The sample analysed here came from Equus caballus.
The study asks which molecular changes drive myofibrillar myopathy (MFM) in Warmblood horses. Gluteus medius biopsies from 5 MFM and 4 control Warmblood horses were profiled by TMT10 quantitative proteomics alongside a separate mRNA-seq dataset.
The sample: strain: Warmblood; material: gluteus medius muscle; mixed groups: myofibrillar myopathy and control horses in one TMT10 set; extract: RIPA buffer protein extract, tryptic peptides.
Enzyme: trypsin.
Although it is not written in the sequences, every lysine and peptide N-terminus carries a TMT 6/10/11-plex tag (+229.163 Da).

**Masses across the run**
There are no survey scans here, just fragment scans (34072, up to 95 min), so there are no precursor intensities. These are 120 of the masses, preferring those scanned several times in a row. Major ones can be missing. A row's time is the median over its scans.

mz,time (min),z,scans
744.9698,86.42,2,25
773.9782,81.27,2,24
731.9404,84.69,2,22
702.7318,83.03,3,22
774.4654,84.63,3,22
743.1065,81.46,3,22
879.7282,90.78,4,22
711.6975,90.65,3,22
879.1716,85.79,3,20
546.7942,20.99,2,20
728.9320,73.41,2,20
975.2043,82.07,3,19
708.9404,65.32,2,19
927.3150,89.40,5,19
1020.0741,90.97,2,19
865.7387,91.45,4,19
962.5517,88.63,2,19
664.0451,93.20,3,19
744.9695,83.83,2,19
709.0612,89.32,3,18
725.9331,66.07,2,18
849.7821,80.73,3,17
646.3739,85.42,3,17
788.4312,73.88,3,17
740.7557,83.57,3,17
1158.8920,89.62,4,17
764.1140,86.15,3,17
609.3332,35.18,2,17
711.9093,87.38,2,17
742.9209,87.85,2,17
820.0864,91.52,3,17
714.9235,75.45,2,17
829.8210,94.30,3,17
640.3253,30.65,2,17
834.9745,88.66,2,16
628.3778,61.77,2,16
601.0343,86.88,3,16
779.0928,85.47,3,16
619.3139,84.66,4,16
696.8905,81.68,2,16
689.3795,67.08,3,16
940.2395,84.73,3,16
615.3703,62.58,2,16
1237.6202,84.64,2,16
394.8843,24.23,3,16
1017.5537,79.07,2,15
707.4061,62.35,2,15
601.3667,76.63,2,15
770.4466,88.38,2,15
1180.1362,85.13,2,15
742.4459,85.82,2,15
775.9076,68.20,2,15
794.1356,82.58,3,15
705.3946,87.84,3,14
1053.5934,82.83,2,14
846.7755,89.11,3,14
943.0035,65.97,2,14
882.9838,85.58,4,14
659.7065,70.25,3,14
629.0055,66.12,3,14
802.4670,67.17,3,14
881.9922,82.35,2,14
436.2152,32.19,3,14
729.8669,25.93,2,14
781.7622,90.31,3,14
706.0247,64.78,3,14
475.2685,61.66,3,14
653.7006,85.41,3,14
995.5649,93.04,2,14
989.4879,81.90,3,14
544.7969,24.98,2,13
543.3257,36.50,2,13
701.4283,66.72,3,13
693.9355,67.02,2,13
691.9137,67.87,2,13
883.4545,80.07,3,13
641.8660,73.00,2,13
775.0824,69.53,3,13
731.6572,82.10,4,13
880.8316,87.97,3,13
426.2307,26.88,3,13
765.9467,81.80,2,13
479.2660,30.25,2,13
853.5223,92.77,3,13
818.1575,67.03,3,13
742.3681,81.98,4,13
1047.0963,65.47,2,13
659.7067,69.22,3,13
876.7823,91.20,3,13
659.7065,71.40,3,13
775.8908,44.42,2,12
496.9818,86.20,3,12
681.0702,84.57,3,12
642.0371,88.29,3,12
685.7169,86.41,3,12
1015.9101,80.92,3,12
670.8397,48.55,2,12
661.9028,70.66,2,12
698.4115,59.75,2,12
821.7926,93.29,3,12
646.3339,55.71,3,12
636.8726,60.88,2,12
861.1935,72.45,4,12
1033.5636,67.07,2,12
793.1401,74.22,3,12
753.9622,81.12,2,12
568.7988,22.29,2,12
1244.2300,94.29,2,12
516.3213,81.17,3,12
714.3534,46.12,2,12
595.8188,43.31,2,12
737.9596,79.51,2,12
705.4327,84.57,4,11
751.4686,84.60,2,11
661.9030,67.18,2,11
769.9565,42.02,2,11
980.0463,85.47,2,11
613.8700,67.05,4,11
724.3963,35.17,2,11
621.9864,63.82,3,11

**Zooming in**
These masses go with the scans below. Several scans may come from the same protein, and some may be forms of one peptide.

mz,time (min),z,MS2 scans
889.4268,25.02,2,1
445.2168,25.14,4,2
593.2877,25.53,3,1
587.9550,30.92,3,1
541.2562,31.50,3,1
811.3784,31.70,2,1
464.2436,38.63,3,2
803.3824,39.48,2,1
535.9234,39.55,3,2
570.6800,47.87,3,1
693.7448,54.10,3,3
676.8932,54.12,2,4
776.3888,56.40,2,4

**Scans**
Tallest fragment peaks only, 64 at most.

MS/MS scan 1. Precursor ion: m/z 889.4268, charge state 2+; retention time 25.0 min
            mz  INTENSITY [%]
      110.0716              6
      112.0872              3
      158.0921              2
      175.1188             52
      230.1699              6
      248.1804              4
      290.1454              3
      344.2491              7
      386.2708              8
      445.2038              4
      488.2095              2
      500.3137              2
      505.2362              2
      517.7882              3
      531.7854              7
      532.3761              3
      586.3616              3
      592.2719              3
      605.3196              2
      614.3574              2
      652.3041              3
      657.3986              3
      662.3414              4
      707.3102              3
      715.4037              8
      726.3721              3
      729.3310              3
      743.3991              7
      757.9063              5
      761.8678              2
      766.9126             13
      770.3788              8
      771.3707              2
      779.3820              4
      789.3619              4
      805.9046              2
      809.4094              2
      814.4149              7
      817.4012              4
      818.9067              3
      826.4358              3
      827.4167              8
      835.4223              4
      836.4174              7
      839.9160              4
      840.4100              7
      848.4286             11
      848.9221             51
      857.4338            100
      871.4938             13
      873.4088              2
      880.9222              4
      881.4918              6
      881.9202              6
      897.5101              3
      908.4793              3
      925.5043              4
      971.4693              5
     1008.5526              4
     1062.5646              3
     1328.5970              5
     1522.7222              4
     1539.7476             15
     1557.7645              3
Top hit: RNNEM[+15.9949]VHFNTDR
Estimated probability: 99%
Other contenders: none found
From: Myotilin (MYOT, A0A9L0SLA5)
Peak labels:
mz,ion
110.0716,H immonium
112.0872,R-NH3 immonium
158.0921,y1-NH3
175.1188,y1
230.1699,whole tag
290.1454,y2
386.2708,b1
488.2095,y4-NH3
500.3137,b2
505.2362,y4
586.3616,a3
614.3574,b3
652.3041,y5
715.4037,a4
726.3721,b4-NH3
743.3991,b4
789.3619,y6
826.4358,b5-CH4SO
857.4338,parent-CH4SO++
873.4088,b5-NH3
880.9222,parent-NH3++
925.5043,b6-CH4SO
971.4693,y8-CH4SO
1062.5646,b7-CH4SO
1328.5970,y11-CH4SO
1539.7476,b11-CH4SO

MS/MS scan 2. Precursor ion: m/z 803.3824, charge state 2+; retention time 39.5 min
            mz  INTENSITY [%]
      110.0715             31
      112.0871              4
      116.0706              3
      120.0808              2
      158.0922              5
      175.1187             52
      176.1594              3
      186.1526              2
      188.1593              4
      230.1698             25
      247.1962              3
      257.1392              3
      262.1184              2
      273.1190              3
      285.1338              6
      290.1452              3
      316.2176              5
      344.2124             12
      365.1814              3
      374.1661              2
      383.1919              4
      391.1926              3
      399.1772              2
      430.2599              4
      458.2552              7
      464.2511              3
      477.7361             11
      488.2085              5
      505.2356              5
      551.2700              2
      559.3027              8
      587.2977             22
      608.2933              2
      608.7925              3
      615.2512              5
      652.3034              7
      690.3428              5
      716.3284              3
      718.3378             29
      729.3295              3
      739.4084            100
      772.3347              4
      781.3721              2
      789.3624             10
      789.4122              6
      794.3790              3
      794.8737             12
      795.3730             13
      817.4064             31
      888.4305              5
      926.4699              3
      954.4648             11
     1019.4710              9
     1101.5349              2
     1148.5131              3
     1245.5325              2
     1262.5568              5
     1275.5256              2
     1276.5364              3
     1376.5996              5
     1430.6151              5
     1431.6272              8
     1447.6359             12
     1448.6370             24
Against scan 1, this peptide measures about 172.09 Da lighter. The peaks in common include scan 1's y1, y2, y4, y5 and y6.
Top hit: NNEMVHFNTDR
Estimated probability: 99%
Other contenders: none found
From: Myotilin (MYOT, A0A9L0SLA5)
Peak labels:
mz,ion
110.0715,H immonium
112.0871,R-NH3 immonium
120.0808,F immonium
158.0922,y1-NH3
175.1187,y1
230.1698,whole tag
257.1392,HF-CO internal
262.1184,FN internal
273.1190,y2-NH3
285.1338,HF internal
290.1452,y2
316.2176,a1
344.2124,b1
374.1661,y3-NH3
391.1926,y3
399.1772,HFN internal
430.2599,a2
458.2552,b2
477.7361,b6++
488.2085,y4-NH3
505.2356,y4
551.2700,b7++
559.3027,a3
587.2977,b3
608.2933,b8++
608.7925,b8++ isotope
652.3034,y5
690.3428,a4
716.3284,b10++
718.3378,b4
772.3347,y6-NH3
789.3624,y6
789.4122,a5
794.3790,parent-H2O++
794.8737,parent-NH3++
795.3730,parent-NH3++ isotope
817.4064,b5
888.4305,y7
926.4699,a6
954.4648,b6
1019.4710,y8
1101.5349,b7
1148.5131,y9
1245.5325,y10-NH3
1262.5568,y10

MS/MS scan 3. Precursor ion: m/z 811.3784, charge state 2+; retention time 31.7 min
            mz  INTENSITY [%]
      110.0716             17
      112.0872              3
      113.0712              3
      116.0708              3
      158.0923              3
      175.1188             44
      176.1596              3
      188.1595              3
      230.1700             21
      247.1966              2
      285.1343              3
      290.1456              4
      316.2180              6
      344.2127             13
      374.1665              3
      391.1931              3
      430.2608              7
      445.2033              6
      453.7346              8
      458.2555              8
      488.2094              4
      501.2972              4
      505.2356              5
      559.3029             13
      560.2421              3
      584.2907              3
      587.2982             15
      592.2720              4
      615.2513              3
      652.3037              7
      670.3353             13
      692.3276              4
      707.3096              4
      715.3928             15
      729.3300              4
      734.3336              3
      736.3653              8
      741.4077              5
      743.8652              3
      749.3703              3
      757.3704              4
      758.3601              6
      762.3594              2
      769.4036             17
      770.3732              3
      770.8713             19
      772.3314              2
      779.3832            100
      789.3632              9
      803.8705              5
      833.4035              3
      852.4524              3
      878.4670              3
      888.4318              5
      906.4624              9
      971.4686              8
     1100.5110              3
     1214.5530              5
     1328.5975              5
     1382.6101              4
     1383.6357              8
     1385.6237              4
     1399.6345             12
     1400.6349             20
Relative to scan 2, the neutral mass is about 15.99 Da heavier. The peaks in common include that scan's b3, y1, y2, y3, y4, y5, y6 and y7. Shifted by that mass: scan 2's b4 to 734.3336, b5 to 833.4035.
Top hit: NNEM[+15.9949]VHFNTDR
Estimated probability: 99%
Other contenders: none found
From: Myotilin (MYOT, A0A9L0SLA5)
Peak labels:
mz,ion
110.0716,H immonium
112.0872,R-NH3 immonium
158.0923,y1-NH3
175.1188,y1
230.1700,whole tag
290.1456,y2
316.2180,a1
344.2127,b1
374.1665,y3-NH3
391.1931,y3
430.2608,a2
458.2555,b2
488.2094,y4-NH3
505.2356,y4
559.3029,a3
587.2982,b3
652.3037,y5
670.3353,b4-CH4SO
734.3336,b4
769.4036,b5-CH4SO
772.3314,y6-NH3
779.3832,parent-CH4SO++
789.3632,y6
833.4035,b5
888.4318,y7
906.4624,b6-CH4SO
971.4686,y8-CH4SO
1100.5110,b7-NH3
1214.5530,b8-NH3

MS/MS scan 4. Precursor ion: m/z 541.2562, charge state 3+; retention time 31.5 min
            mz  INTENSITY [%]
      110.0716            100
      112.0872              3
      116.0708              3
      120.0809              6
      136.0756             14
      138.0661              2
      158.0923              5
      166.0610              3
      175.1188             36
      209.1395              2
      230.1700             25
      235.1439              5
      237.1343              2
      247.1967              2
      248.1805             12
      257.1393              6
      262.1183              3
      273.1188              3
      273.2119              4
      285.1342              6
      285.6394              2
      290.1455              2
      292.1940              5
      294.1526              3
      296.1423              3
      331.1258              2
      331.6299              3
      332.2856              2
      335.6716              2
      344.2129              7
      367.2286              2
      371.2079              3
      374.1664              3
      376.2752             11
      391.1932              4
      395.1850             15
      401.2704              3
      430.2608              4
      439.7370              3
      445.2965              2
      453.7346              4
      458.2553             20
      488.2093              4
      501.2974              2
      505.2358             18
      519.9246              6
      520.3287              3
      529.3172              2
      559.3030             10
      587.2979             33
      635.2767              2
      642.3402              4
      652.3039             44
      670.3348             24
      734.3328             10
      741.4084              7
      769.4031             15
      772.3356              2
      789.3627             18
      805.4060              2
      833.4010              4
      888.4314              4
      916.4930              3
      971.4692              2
The same neutral mass as scan 3, at another charge and at about the same time. Shared peaks include scan 3's b5, y1, y2, y3, y4, y5, y6 and y7.
Top hit: NNEM[+15.9949]VHFNTDR
Estimated probability: 99%
Other contenders: none found
From: Myotilin (MYOT, A0A9L0SLA5)
Peak labels:
mz,ion
110.0716,H immonium
112.0872,R-NH3 immonium
120.0809,F immonium
158.0923,y1-NH3
175.1188,y1
209.1395,VH-CO internal
230.1700,whole tag
237.1343,VH internal
257.1393,HF-CO internal
262.1183,FN internal
273.1188,y2-NH3
285.1342,HF internal
290.1455,y2
331.1258,NTD internal
344.2129,b1
374.1664,y3-NH3
391.1932,y3
395.1850,y6++
430.2608,a2
458.2553,b2
488.2093,y4-NH3
505.2358,y4
519.9246,parent-CH4SO+++
559.3030,a3
587.2979,b3
635.2767,y5-NH3
652.3039,y5
670.3348,b4-CH4SO
734.3328,b4
769.4031,b5-CH4SO
772.3356,y6-NH3
789.3627,y6
805.4060,a5
833.4010,b5
888.4314,y7
971.4692,y8-CH4SO

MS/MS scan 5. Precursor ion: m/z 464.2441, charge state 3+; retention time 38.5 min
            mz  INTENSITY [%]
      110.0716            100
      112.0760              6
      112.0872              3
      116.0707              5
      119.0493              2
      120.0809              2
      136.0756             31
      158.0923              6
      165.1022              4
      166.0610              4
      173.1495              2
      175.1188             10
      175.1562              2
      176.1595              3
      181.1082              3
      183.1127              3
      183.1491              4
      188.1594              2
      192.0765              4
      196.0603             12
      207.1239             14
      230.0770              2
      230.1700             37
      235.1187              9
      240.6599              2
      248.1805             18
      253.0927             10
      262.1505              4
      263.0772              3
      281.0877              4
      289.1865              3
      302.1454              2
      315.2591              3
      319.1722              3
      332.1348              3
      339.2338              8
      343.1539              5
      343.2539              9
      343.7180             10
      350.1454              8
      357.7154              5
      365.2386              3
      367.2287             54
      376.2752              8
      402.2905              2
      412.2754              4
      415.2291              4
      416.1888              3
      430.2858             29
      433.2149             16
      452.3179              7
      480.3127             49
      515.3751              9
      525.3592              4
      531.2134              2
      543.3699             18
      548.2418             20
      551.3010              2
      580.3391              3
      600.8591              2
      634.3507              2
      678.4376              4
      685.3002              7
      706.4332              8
Top hit: ISLYHDNSGR
Estimated probability: 99%
Other contenders: none found
From: Myotilin (MYOT, A0A9L0SLA5)
Peak labels:
mz,ion
110.0716,H immonium
112.0872,R-NH3 immonium
136.0756,Y immonium
158.0923,y1-NH3
175.1188,y1
230.0770,DN internal
230.1700,whole tag
253.0927,HD internal
302.1454,y3-NH3
315.2591,a1
319.1722,y3
343.1539,y6++
343.2539,b1
402.2905,a2
412.2754,b2-H2O
416.1888,y4-NH3
430.2858,b2
433.2149,y4
515.3751,a3
525.3592,b3-H2O
531.2134,y5-NH3
543.3699,b3
548.2418,y5
678.4376,a4
685.3002,y6
706.4332,b4

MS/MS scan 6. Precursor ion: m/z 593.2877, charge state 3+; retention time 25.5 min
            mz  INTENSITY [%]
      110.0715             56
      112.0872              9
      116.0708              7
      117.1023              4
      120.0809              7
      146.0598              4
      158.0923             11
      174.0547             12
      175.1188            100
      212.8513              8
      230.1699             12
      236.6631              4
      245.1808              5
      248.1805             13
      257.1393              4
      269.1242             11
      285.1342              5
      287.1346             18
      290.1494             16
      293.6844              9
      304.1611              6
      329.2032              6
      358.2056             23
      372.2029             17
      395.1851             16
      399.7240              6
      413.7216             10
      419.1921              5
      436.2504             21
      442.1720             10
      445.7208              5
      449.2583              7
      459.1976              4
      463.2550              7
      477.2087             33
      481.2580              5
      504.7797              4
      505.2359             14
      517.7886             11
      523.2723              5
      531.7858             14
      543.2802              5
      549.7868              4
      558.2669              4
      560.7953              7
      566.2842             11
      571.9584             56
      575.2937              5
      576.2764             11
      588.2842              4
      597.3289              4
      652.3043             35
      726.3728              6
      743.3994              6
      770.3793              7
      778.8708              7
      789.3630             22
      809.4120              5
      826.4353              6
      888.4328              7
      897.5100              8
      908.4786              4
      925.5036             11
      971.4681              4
The same neutral mass as scan 1, in a different charge state. Shared peaks include scan 1's b4, y1, y2, y4, y5 and y6.
Top hit: RNNEM[+15.9949]VHFNTDR
Estimated probability: 99%
Other contenders: none found
From: Myotilin (MYOT, A0A9L0SLA5)
Peak labels:
mz,ion
110.0715,H immonium
112.0872,R-NH3 immonium
120.0809,F immonium
158.0923,y1-NH3
175.1188,y1
230.1699,whole tag
257.1393,HF-CO internal
285.1342,HF internal
290.1494,y2
372.2029,b4++
395.1851,y6++
445.7208,b5++
505.2359,y4
571.9584,parent-CH4SO+++
597.3289,b3-NH3
652.3043,y5
726.3728,b4-NH3
743.3994,b4
789.3630,y6
826.4353,b5-CH4SO
888.4328,y7
925.5036,b6-CH4SO
971.4681,y8-CH4SO

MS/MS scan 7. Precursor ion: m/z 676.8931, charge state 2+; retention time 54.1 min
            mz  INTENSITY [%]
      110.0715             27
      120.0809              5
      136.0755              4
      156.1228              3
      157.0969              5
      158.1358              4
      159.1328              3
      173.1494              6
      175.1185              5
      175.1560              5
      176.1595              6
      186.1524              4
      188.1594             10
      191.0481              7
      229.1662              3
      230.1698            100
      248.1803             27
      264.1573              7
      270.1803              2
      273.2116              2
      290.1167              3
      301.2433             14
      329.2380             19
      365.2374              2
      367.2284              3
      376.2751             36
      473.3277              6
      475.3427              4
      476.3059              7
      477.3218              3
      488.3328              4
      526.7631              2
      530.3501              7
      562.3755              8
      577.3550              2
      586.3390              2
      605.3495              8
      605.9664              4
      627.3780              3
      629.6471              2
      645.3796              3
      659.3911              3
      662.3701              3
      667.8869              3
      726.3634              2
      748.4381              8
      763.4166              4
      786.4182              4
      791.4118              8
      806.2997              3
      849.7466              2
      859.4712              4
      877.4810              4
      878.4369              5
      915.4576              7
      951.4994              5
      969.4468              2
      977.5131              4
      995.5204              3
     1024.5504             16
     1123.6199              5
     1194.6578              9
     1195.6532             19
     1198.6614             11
Top hit: VFEGESVK
Estimated probability: 99%
Other contenders: none found
From: Myotilin (MYOT, A0A9L0SLA5)
Peak labels:
mz,ion
120.0809,F immonium
230.1698,whole tag
301.2433,a1
329.2380,b1
376.2751,y1
475.3427,y2
476.3059,b2
562.3755,y3
577.3550,a3
605.3495,b3
662.3701,b4
667.8869,parent-H2O++
748.4381,y5
763.4166,a5
791.4118,b5
859.4712,y6-H2O
877.4810,y6
878.4369,b6
977.5131,b7
1024.5504,y7

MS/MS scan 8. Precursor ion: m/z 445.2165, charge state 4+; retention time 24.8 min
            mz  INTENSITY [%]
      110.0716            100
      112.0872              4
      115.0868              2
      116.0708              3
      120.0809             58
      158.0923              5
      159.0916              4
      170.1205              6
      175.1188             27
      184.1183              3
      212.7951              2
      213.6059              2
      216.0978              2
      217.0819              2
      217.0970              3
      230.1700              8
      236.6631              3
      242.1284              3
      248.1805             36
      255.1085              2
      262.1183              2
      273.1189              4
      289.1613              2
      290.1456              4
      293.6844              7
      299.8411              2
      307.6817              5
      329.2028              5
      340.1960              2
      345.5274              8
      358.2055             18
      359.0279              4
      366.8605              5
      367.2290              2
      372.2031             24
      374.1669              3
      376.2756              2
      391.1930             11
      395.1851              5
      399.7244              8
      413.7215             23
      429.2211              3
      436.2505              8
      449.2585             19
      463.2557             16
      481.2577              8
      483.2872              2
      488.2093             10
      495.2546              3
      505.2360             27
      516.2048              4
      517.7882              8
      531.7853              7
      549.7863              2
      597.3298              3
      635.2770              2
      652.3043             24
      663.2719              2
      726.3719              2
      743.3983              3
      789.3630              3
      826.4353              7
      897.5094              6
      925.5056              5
The same neutral mass as scan 1, in a different charge state and at about the same time. Recurring here: that scan's b4, y1, y2, y4, y5 and y6.
Top hit: RNNEM[+15.9949]VHFNTDR
Estimated probability: 99%
Other contenders: none found
From: Myotilin (MYOT, A0A9L0SLA5)
Peak labels:
mz,ion
110.0716,H immonium
112.0872,R-NH3 immonium
120.0809,F immonium
158.0923,y1-NH3
175.1188,y1
216.0978,NT internal
217.0819,TD internal
230.1700,whole tag
262.1183,FN internal
273.1189,y2-NH3
290.1456,y2
307.6817,b3++
372.2031,b4++
374.1669,y3-NH3
391.1930,y3
395.1851,y6++
429.2211,parent-CH4SO++++
483.2872,b2-NH3
488.2093,y4-NH3
495.2546,b6++
505.2360,y4
597.3298,b3-NH3
635.2770,y5-NH3
652.3043,y5
726.3719,b4-NH3
743.3983,b4
789.3630,y6
826.4353,b5-CH4SO
925.5056,b6-CH4SO

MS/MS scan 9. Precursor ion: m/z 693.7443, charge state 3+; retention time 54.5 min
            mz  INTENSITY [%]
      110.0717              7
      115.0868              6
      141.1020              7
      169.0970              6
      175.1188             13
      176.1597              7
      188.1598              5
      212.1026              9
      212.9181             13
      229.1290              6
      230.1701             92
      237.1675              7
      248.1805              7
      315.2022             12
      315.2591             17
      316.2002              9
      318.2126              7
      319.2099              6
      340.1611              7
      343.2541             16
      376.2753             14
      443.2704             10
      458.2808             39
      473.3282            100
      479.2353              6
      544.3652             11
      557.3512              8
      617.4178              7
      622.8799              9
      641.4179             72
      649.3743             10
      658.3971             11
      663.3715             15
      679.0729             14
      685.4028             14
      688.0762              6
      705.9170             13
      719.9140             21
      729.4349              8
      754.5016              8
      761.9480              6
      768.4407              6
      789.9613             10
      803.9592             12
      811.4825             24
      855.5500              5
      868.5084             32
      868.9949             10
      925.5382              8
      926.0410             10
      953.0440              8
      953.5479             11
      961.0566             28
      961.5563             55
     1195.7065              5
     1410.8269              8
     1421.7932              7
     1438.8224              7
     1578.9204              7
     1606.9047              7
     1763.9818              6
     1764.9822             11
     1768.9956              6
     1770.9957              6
Top hit: LDVTARPNQTLPAPK
Estimated probability: 99%
Other contenders: none found
From: Myotilin (MYOT, A0A9L0SLA5)
Peak labels:
mz,ion
141.1020,PA-CO internal
169.0970,PA internal
212.1026,PN internal
230.1701,whole tag
237.1675,y2++
315.2591,a1
340.1611,PNQ internal
343.2541,b1
376.2753,y1
443.2704,b6++
458.2808,b2
473.3282,y2
544.3652,y3
557.3512,b3
641.4179,y4
658.3971,b4
663.3715,b10++
688.0762,parent-NH3+++
719.9140,b11++
729.4349,b5
754.5016,y5
761.9480,y12++
768.4407,b12++
803.9592,b13++
811.4825,y13++
855.5500,y6
868.5084,b6-NH3
868.9949,y14++
1410.8269,a11
1421.7932,b11-NH3
1438.8224,b11
1578.9204,a13
1606.9047,b13

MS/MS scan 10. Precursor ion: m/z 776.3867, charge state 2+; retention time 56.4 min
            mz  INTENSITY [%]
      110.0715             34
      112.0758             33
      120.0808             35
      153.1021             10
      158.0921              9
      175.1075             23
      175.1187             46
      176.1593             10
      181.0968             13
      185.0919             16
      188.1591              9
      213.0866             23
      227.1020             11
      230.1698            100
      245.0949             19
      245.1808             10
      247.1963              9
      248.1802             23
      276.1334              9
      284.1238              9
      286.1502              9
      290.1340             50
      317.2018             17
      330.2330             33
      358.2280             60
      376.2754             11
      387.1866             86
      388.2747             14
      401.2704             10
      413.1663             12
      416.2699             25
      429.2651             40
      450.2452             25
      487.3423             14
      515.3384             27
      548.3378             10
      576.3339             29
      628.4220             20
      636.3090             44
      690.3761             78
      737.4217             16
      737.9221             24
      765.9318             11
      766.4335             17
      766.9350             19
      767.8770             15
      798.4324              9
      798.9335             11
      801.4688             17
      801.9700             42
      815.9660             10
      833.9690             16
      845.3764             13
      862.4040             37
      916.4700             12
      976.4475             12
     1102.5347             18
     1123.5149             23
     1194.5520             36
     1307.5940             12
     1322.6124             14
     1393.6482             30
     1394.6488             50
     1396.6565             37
Top hit: QAFNPEGEFQR
Estimated probability: 99%
Other contenders: none found
From: Myotilin (MYOT, A0A9L0SLA5)
Peak labels:
mz,ion
120.0808,F immonium
158.0921,y1-NH3
175.1187,y1
230.1698,whole tag
284.1238,PEG internal
286.1502,y2-NH3
330.2330,a1
358.2280,b1
401.2704,a2
413.1663,PEGE internal
429.2651,b2
450.2452,y3
548.3378,a3
576.3339,b3
636.3090,y5
690.3761,b4
767.8770,parent-NH3++
845.3764,y7-NH3
862.4040,y7
916.4700,b6
976.4475,y8
1102.5347,b8
1123.5149,y9
1194.5520,y10

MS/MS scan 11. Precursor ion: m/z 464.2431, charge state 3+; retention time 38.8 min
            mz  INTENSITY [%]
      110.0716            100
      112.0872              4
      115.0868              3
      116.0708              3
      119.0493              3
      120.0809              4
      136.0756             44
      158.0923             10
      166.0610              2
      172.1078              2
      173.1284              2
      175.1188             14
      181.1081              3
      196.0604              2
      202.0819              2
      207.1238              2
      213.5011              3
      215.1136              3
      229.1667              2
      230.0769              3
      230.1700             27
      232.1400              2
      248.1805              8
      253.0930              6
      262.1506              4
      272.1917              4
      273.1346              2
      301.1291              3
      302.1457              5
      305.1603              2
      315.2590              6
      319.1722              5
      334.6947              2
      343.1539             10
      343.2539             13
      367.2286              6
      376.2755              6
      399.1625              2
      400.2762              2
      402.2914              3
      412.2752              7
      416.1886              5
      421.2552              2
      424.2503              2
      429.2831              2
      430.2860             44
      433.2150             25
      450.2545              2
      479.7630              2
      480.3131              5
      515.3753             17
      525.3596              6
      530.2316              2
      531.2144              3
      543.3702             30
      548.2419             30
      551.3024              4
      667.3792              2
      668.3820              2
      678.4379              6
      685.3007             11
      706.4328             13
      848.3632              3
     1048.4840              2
The same precursor as scan 5 and at about the same time. Shared peaks include scan 5's b3, b4, y1, y3, y4, y5, y6 and y6++.
Top hit: ISLYHDNSGR
Estimated probability: 99%
Other contenders: none found
From: Myotilin (MYOT, A0A9L0SLA5)
Peak labels:
mz,ion
110.0716,H immonium
112.0872,R-NH3 immonium
136.0756,Y immonium
158.0923,y1-NH3
175.1188,y1
202.0819,NS internal
215.1136,y2-NH3
230.0769,DN internal
230.1700,whole tag
232.1400,y2
253.0930,HD internal
273.1346,YH-CO internal
301.1291,YH internal
302.1457,y3-NH3
315.2590,a1
319.1722,y3
343.1539,y6++
343.2539,b1
402.2914,a2
412.2752,b2-H2O
416.1886,y4-NH3
430.2860,b2
433.2150,y4
479.7630,b6++
515.3753,a3
525.3596,b3-H2O
530.2316,y5-H2O
531.2144,y5-NH3
543.3702,b3
548.2419,y5
678.4379,a4
685.3007,y6
706.4328,b4
848.3632,y7
1048.4840,y9

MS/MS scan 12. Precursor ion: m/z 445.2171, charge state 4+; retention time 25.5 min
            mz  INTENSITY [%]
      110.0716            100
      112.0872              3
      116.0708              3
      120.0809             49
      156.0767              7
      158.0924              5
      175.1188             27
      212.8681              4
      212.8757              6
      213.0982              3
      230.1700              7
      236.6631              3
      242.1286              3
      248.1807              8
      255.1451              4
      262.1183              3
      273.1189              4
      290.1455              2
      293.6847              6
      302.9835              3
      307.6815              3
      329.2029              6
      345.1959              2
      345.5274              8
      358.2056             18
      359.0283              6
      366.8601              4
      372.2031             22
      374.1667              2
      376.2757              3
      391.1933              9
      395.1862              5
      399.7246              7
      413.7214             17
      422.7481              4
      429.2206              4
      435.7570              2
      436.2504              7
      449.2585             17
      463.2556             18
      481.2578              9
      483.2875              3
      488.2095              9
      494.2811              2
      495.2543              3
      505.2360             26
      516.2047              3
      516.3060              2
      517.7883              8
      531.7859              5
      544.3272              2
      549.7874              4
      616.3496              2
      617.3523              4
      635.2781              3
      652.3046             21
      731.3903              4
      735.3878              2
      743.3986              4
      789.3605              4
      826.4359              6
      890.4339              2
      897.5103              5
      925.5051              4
Same neutral mass as scan 1, at another charge. The peaks in common include that scan's b4, y1, y2, y4, y5 and y6.
Top hit: RNNEM[+15.9949]VHFNTDR
Estimated probability: 99%
Other contenders: none found
From: Myotilin (MYOT, A0A9L0SLA5)
Peak labels:
mz,ion
110.0716,H immonium
112.0872,R-NH3 immonium
120.0809,F immonium
158.0924,y1-NH3
175.1188,y1
230.1700,whole tag
262.1183,FN internal
273.1189,y2-NH3
290.1455,y2
307.6815,b3++
372.2031,b4++
374.1667,y3-NH3
391.1933,y3
395.1862,y6++
429.2206,parent-CH4SO++++
483.2875,b2-NH3
488.2095,y4-NH3
495.2543,b6++
505.2360,y4
635.2781,y5-NH3
652.3046,y5
743.3986,b4
789.3605,y6
826.4359,b5-CH4SO
890.4339,b5
925.5051,b6-CH4SO

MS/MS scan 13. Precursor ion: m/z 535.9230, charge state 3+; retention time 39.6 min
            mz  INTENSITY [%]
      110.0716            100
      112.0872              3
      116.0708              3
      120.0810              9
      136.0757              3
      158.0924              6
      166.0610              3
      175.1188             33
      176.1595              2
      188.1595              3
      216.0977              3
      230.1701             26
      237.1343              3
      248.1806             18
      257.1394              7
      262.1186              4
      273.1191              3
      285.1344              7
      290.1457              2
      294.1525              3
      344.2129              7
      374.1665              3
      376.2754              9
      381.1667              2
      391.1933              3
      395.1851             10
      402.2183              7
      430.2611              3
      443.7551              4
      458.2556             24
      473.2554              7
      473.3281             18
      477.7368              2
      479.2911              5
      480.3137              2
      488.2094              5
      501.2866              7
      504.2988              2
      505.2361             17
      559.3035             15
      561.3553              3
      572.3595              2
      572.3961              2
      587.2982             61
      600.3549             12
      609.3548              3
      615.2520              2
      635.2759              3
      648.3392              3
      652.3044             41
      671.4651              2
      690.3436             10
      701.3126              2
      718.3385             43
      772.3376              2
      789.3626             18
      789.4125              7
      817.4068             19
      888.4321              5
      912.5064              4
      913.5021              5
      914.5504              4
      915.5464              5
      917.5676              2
Same neutral mass as scan 2, in a different charge state and at about the same time. Recurring here: that scan's b6++, y1, y2, y3, y4, y5, y6 and y7.
Top hit: NNEMVHFNTDR
Estimated probability: 99%
Other contenders: none found
From: Myotilin (MYOT, A0A9L0SLA5)
Peak labels:
mz,ion
110.0716,H immonium
112.0872,R-NH3 immonium
120.0810,F immonium
158.0924,y1-NH3
175.1188,y1
216.0977,NT internal
230.1701,whole tag
237.1343,VH internal
257.1394,HF-CO internal
262.1186,FN internal
273.1191,y2-NH3
285.1344,HF internal
290.1457,y2
344.2129,b1
374.1665,y3-NH3
391.1933,y3
395.1851,y6++
430.2611,a2
458.2556,b2
477.7368,b6++
488.2094,y4-NH3
505.2361,y4
559.3035,a3
587.2982,b3
635.2759,y5-NH3
652.3044,y5
690.3436,a4
701.3126,b4-NH3
718.3385,b4
772.3376,y6-NH3
789.3626,y6
789.4125,a5
817.4068,b5
888.4321,y7

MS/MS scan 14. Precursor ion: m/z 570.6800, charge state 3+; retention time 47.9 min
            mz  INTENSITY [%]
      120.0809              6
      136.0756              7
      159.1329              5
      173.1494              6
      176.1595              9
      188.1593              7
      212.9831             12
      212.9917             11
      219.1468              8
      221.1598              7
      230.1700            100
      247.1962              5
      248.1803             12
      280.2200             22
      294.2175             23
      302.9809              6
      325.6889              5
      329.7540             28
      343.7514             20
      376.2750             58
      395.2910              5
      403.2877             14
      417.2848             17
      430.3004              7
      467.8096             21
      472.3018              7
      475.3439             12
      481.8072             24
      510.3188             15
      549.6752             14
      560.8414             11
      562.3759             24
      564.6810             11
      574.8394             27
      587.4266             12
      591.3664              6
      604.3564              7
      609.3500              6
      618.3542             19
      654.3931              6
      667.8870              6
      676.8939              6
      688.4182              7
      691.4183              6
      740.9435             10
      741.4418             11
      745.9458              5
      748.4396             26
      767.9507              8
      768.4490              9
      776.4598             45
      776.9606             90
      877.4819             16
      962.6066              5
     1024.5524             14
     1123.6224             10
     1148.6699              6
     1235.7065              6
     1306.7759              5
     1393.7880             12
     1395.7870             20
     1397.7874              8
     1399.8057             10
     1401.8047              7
Relative to scan 7, the neutral mass is about 357.25 Da heavier. The peaks in common include scan 7's y1, y2, y3, y5, y6 and y7. Shifted by that mass: that scan's b3 to 962.6066 (b4 here), b5 to 1148.6699 (b6 here), b6 to 1235.7065 (b7 here).
Top hit: KVFEGESVK
Estimated probability: 99%
Other contenders: none found
From: Myotilin (MYOT, A0A9L0SLA5)
Peak labels:
mz,ion
120.0809,F immonium
230.1700,whole tag
294.2175,b1++
343.7514,b2++
376.2750,y1
417.2848,b3++
475.3439,y2
481.8072,b4++
510.3188,b5++
562.3759,y3
564.6810,parent-H2O+++
574.8394,b6++
587.4266,b1
609.3500,b7-H2O++
618.3542,b7++
667.8870,b8++
691.4183,y4
748.4396,y5
877.4819,y6
962.6066,b4
1024.5524,y7
1123.6224,y8
1148.6699,b6
1235.7065,b7

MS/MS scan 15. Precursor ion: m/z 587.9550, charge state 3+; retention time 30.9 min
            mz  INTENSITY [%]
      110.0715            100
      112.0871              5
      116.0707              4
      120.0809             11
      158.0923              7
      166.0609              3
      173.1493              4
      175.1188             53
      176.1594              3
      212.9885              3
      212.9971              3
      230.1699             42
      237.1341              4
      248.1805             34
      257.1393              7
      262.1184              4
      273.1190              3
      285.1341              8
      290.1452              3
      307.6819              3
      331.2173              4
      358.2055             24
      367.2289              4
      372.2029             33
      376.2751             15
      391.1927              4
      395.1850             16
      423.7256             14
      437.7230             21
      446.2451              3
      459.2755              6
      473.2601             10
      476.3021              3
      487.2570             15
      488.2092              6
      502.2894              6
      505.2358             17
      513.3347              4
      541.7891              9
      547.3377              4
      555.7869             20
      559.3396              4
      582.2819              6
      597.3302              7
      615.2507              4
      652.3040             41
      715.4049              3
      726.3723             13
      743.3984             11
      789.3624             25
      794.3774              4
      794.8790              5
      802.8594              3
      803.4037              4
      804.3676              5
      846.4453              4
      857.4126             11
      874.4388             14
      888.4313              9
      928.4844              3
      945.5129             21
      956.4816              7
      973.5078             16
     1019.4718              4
Against scan 8, this peptide measures about 15.99 Da lighter. The peaks in common include that scan's b4++, y1, y2, y3, y4, y5, y6 and y6++. Moved by the same mass, divided by the ion's charge: that scan's b6++ to 487.2570.
Top hit: RNNEMVHFNTDR
Estimated probability: 99%
Other contenders: none found
From: Myotilin (MYOT, A0A9L0SLA5)
Peak labels:
mz,ion
110.0715,H immonium
112.0871,R-NH3 immonium
120.0809,F immonium
158.0923,y1-NH3
175.1188,y1
230.1699,whole tag
237.1341,VH internal
257.1393,HF-CO internal
262.1184,FN internal
273.1190,y2-NH3
285.1341,HF internal
290.1452,y2
307.6819,b3++
372.2029,b4++
391.1927,y3
395.1850,y6++
437.7230,b5++
487.2570,b6++
488.2092,y4-NH3
505.2358,y4
555.7869,b7++
582.2819,parent-NH3+++
597.3302,b3-NH3
652.3040,y5
715.4049,a4
726.3723,b4-NH3
743.3984,b4
789.3624,y6
794.3774,b11++
794.8790,b11++ isotope
846.4453,a5
857.4126,b5-NH3
874.4388,b5
888.4313,y7
945.5129,a6
956.4816,b6-NH3
973.5078,b6
1019.4718,y8

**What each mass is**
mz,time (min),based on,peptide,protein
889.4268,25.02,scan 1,RNNEM[+15.9949]VHFNTDR,MYOT
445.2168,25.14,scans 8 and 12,RNNEM[+15.9949]VHFNTDR,MYOT
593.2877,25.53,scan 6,RNNEM[+15.9949]VHFNTDR,MYOT
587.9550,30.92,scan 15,RNNEMVHFNTDR,MYOT
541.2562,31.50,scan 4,NNEM[+15.9949]VHFNTDR,MYOT
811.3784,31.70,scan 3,NNEM[+15.9949]VHFNTDR,MYOT
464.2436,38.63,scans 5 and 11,ISLYHDNSGR,MYOT
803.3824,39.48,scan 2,NNEMVHFNTDR,MYOT
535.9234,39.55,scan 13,NNEMVHFNTDR,MYOT
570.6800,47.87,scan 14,KVFEGESVK,MYOT
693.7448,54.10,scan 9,LDVTARPNQTLPAPK,MYOT
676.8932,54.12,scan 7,VFEGESVK,MYOT
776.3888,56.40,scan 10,QAFNPEGEFQR,MYOT

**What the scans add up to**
- Scans 1, 2, 3, 4, 5, 6, 7, 8, 9, 10, 11, 12, 13, 14 and 15: 7 peptides of Myotilin (MYOT, A0A9L0SLA5). These scans cover residues 669-677, 694-715, 748-762 and 785-795 of its 808 residues.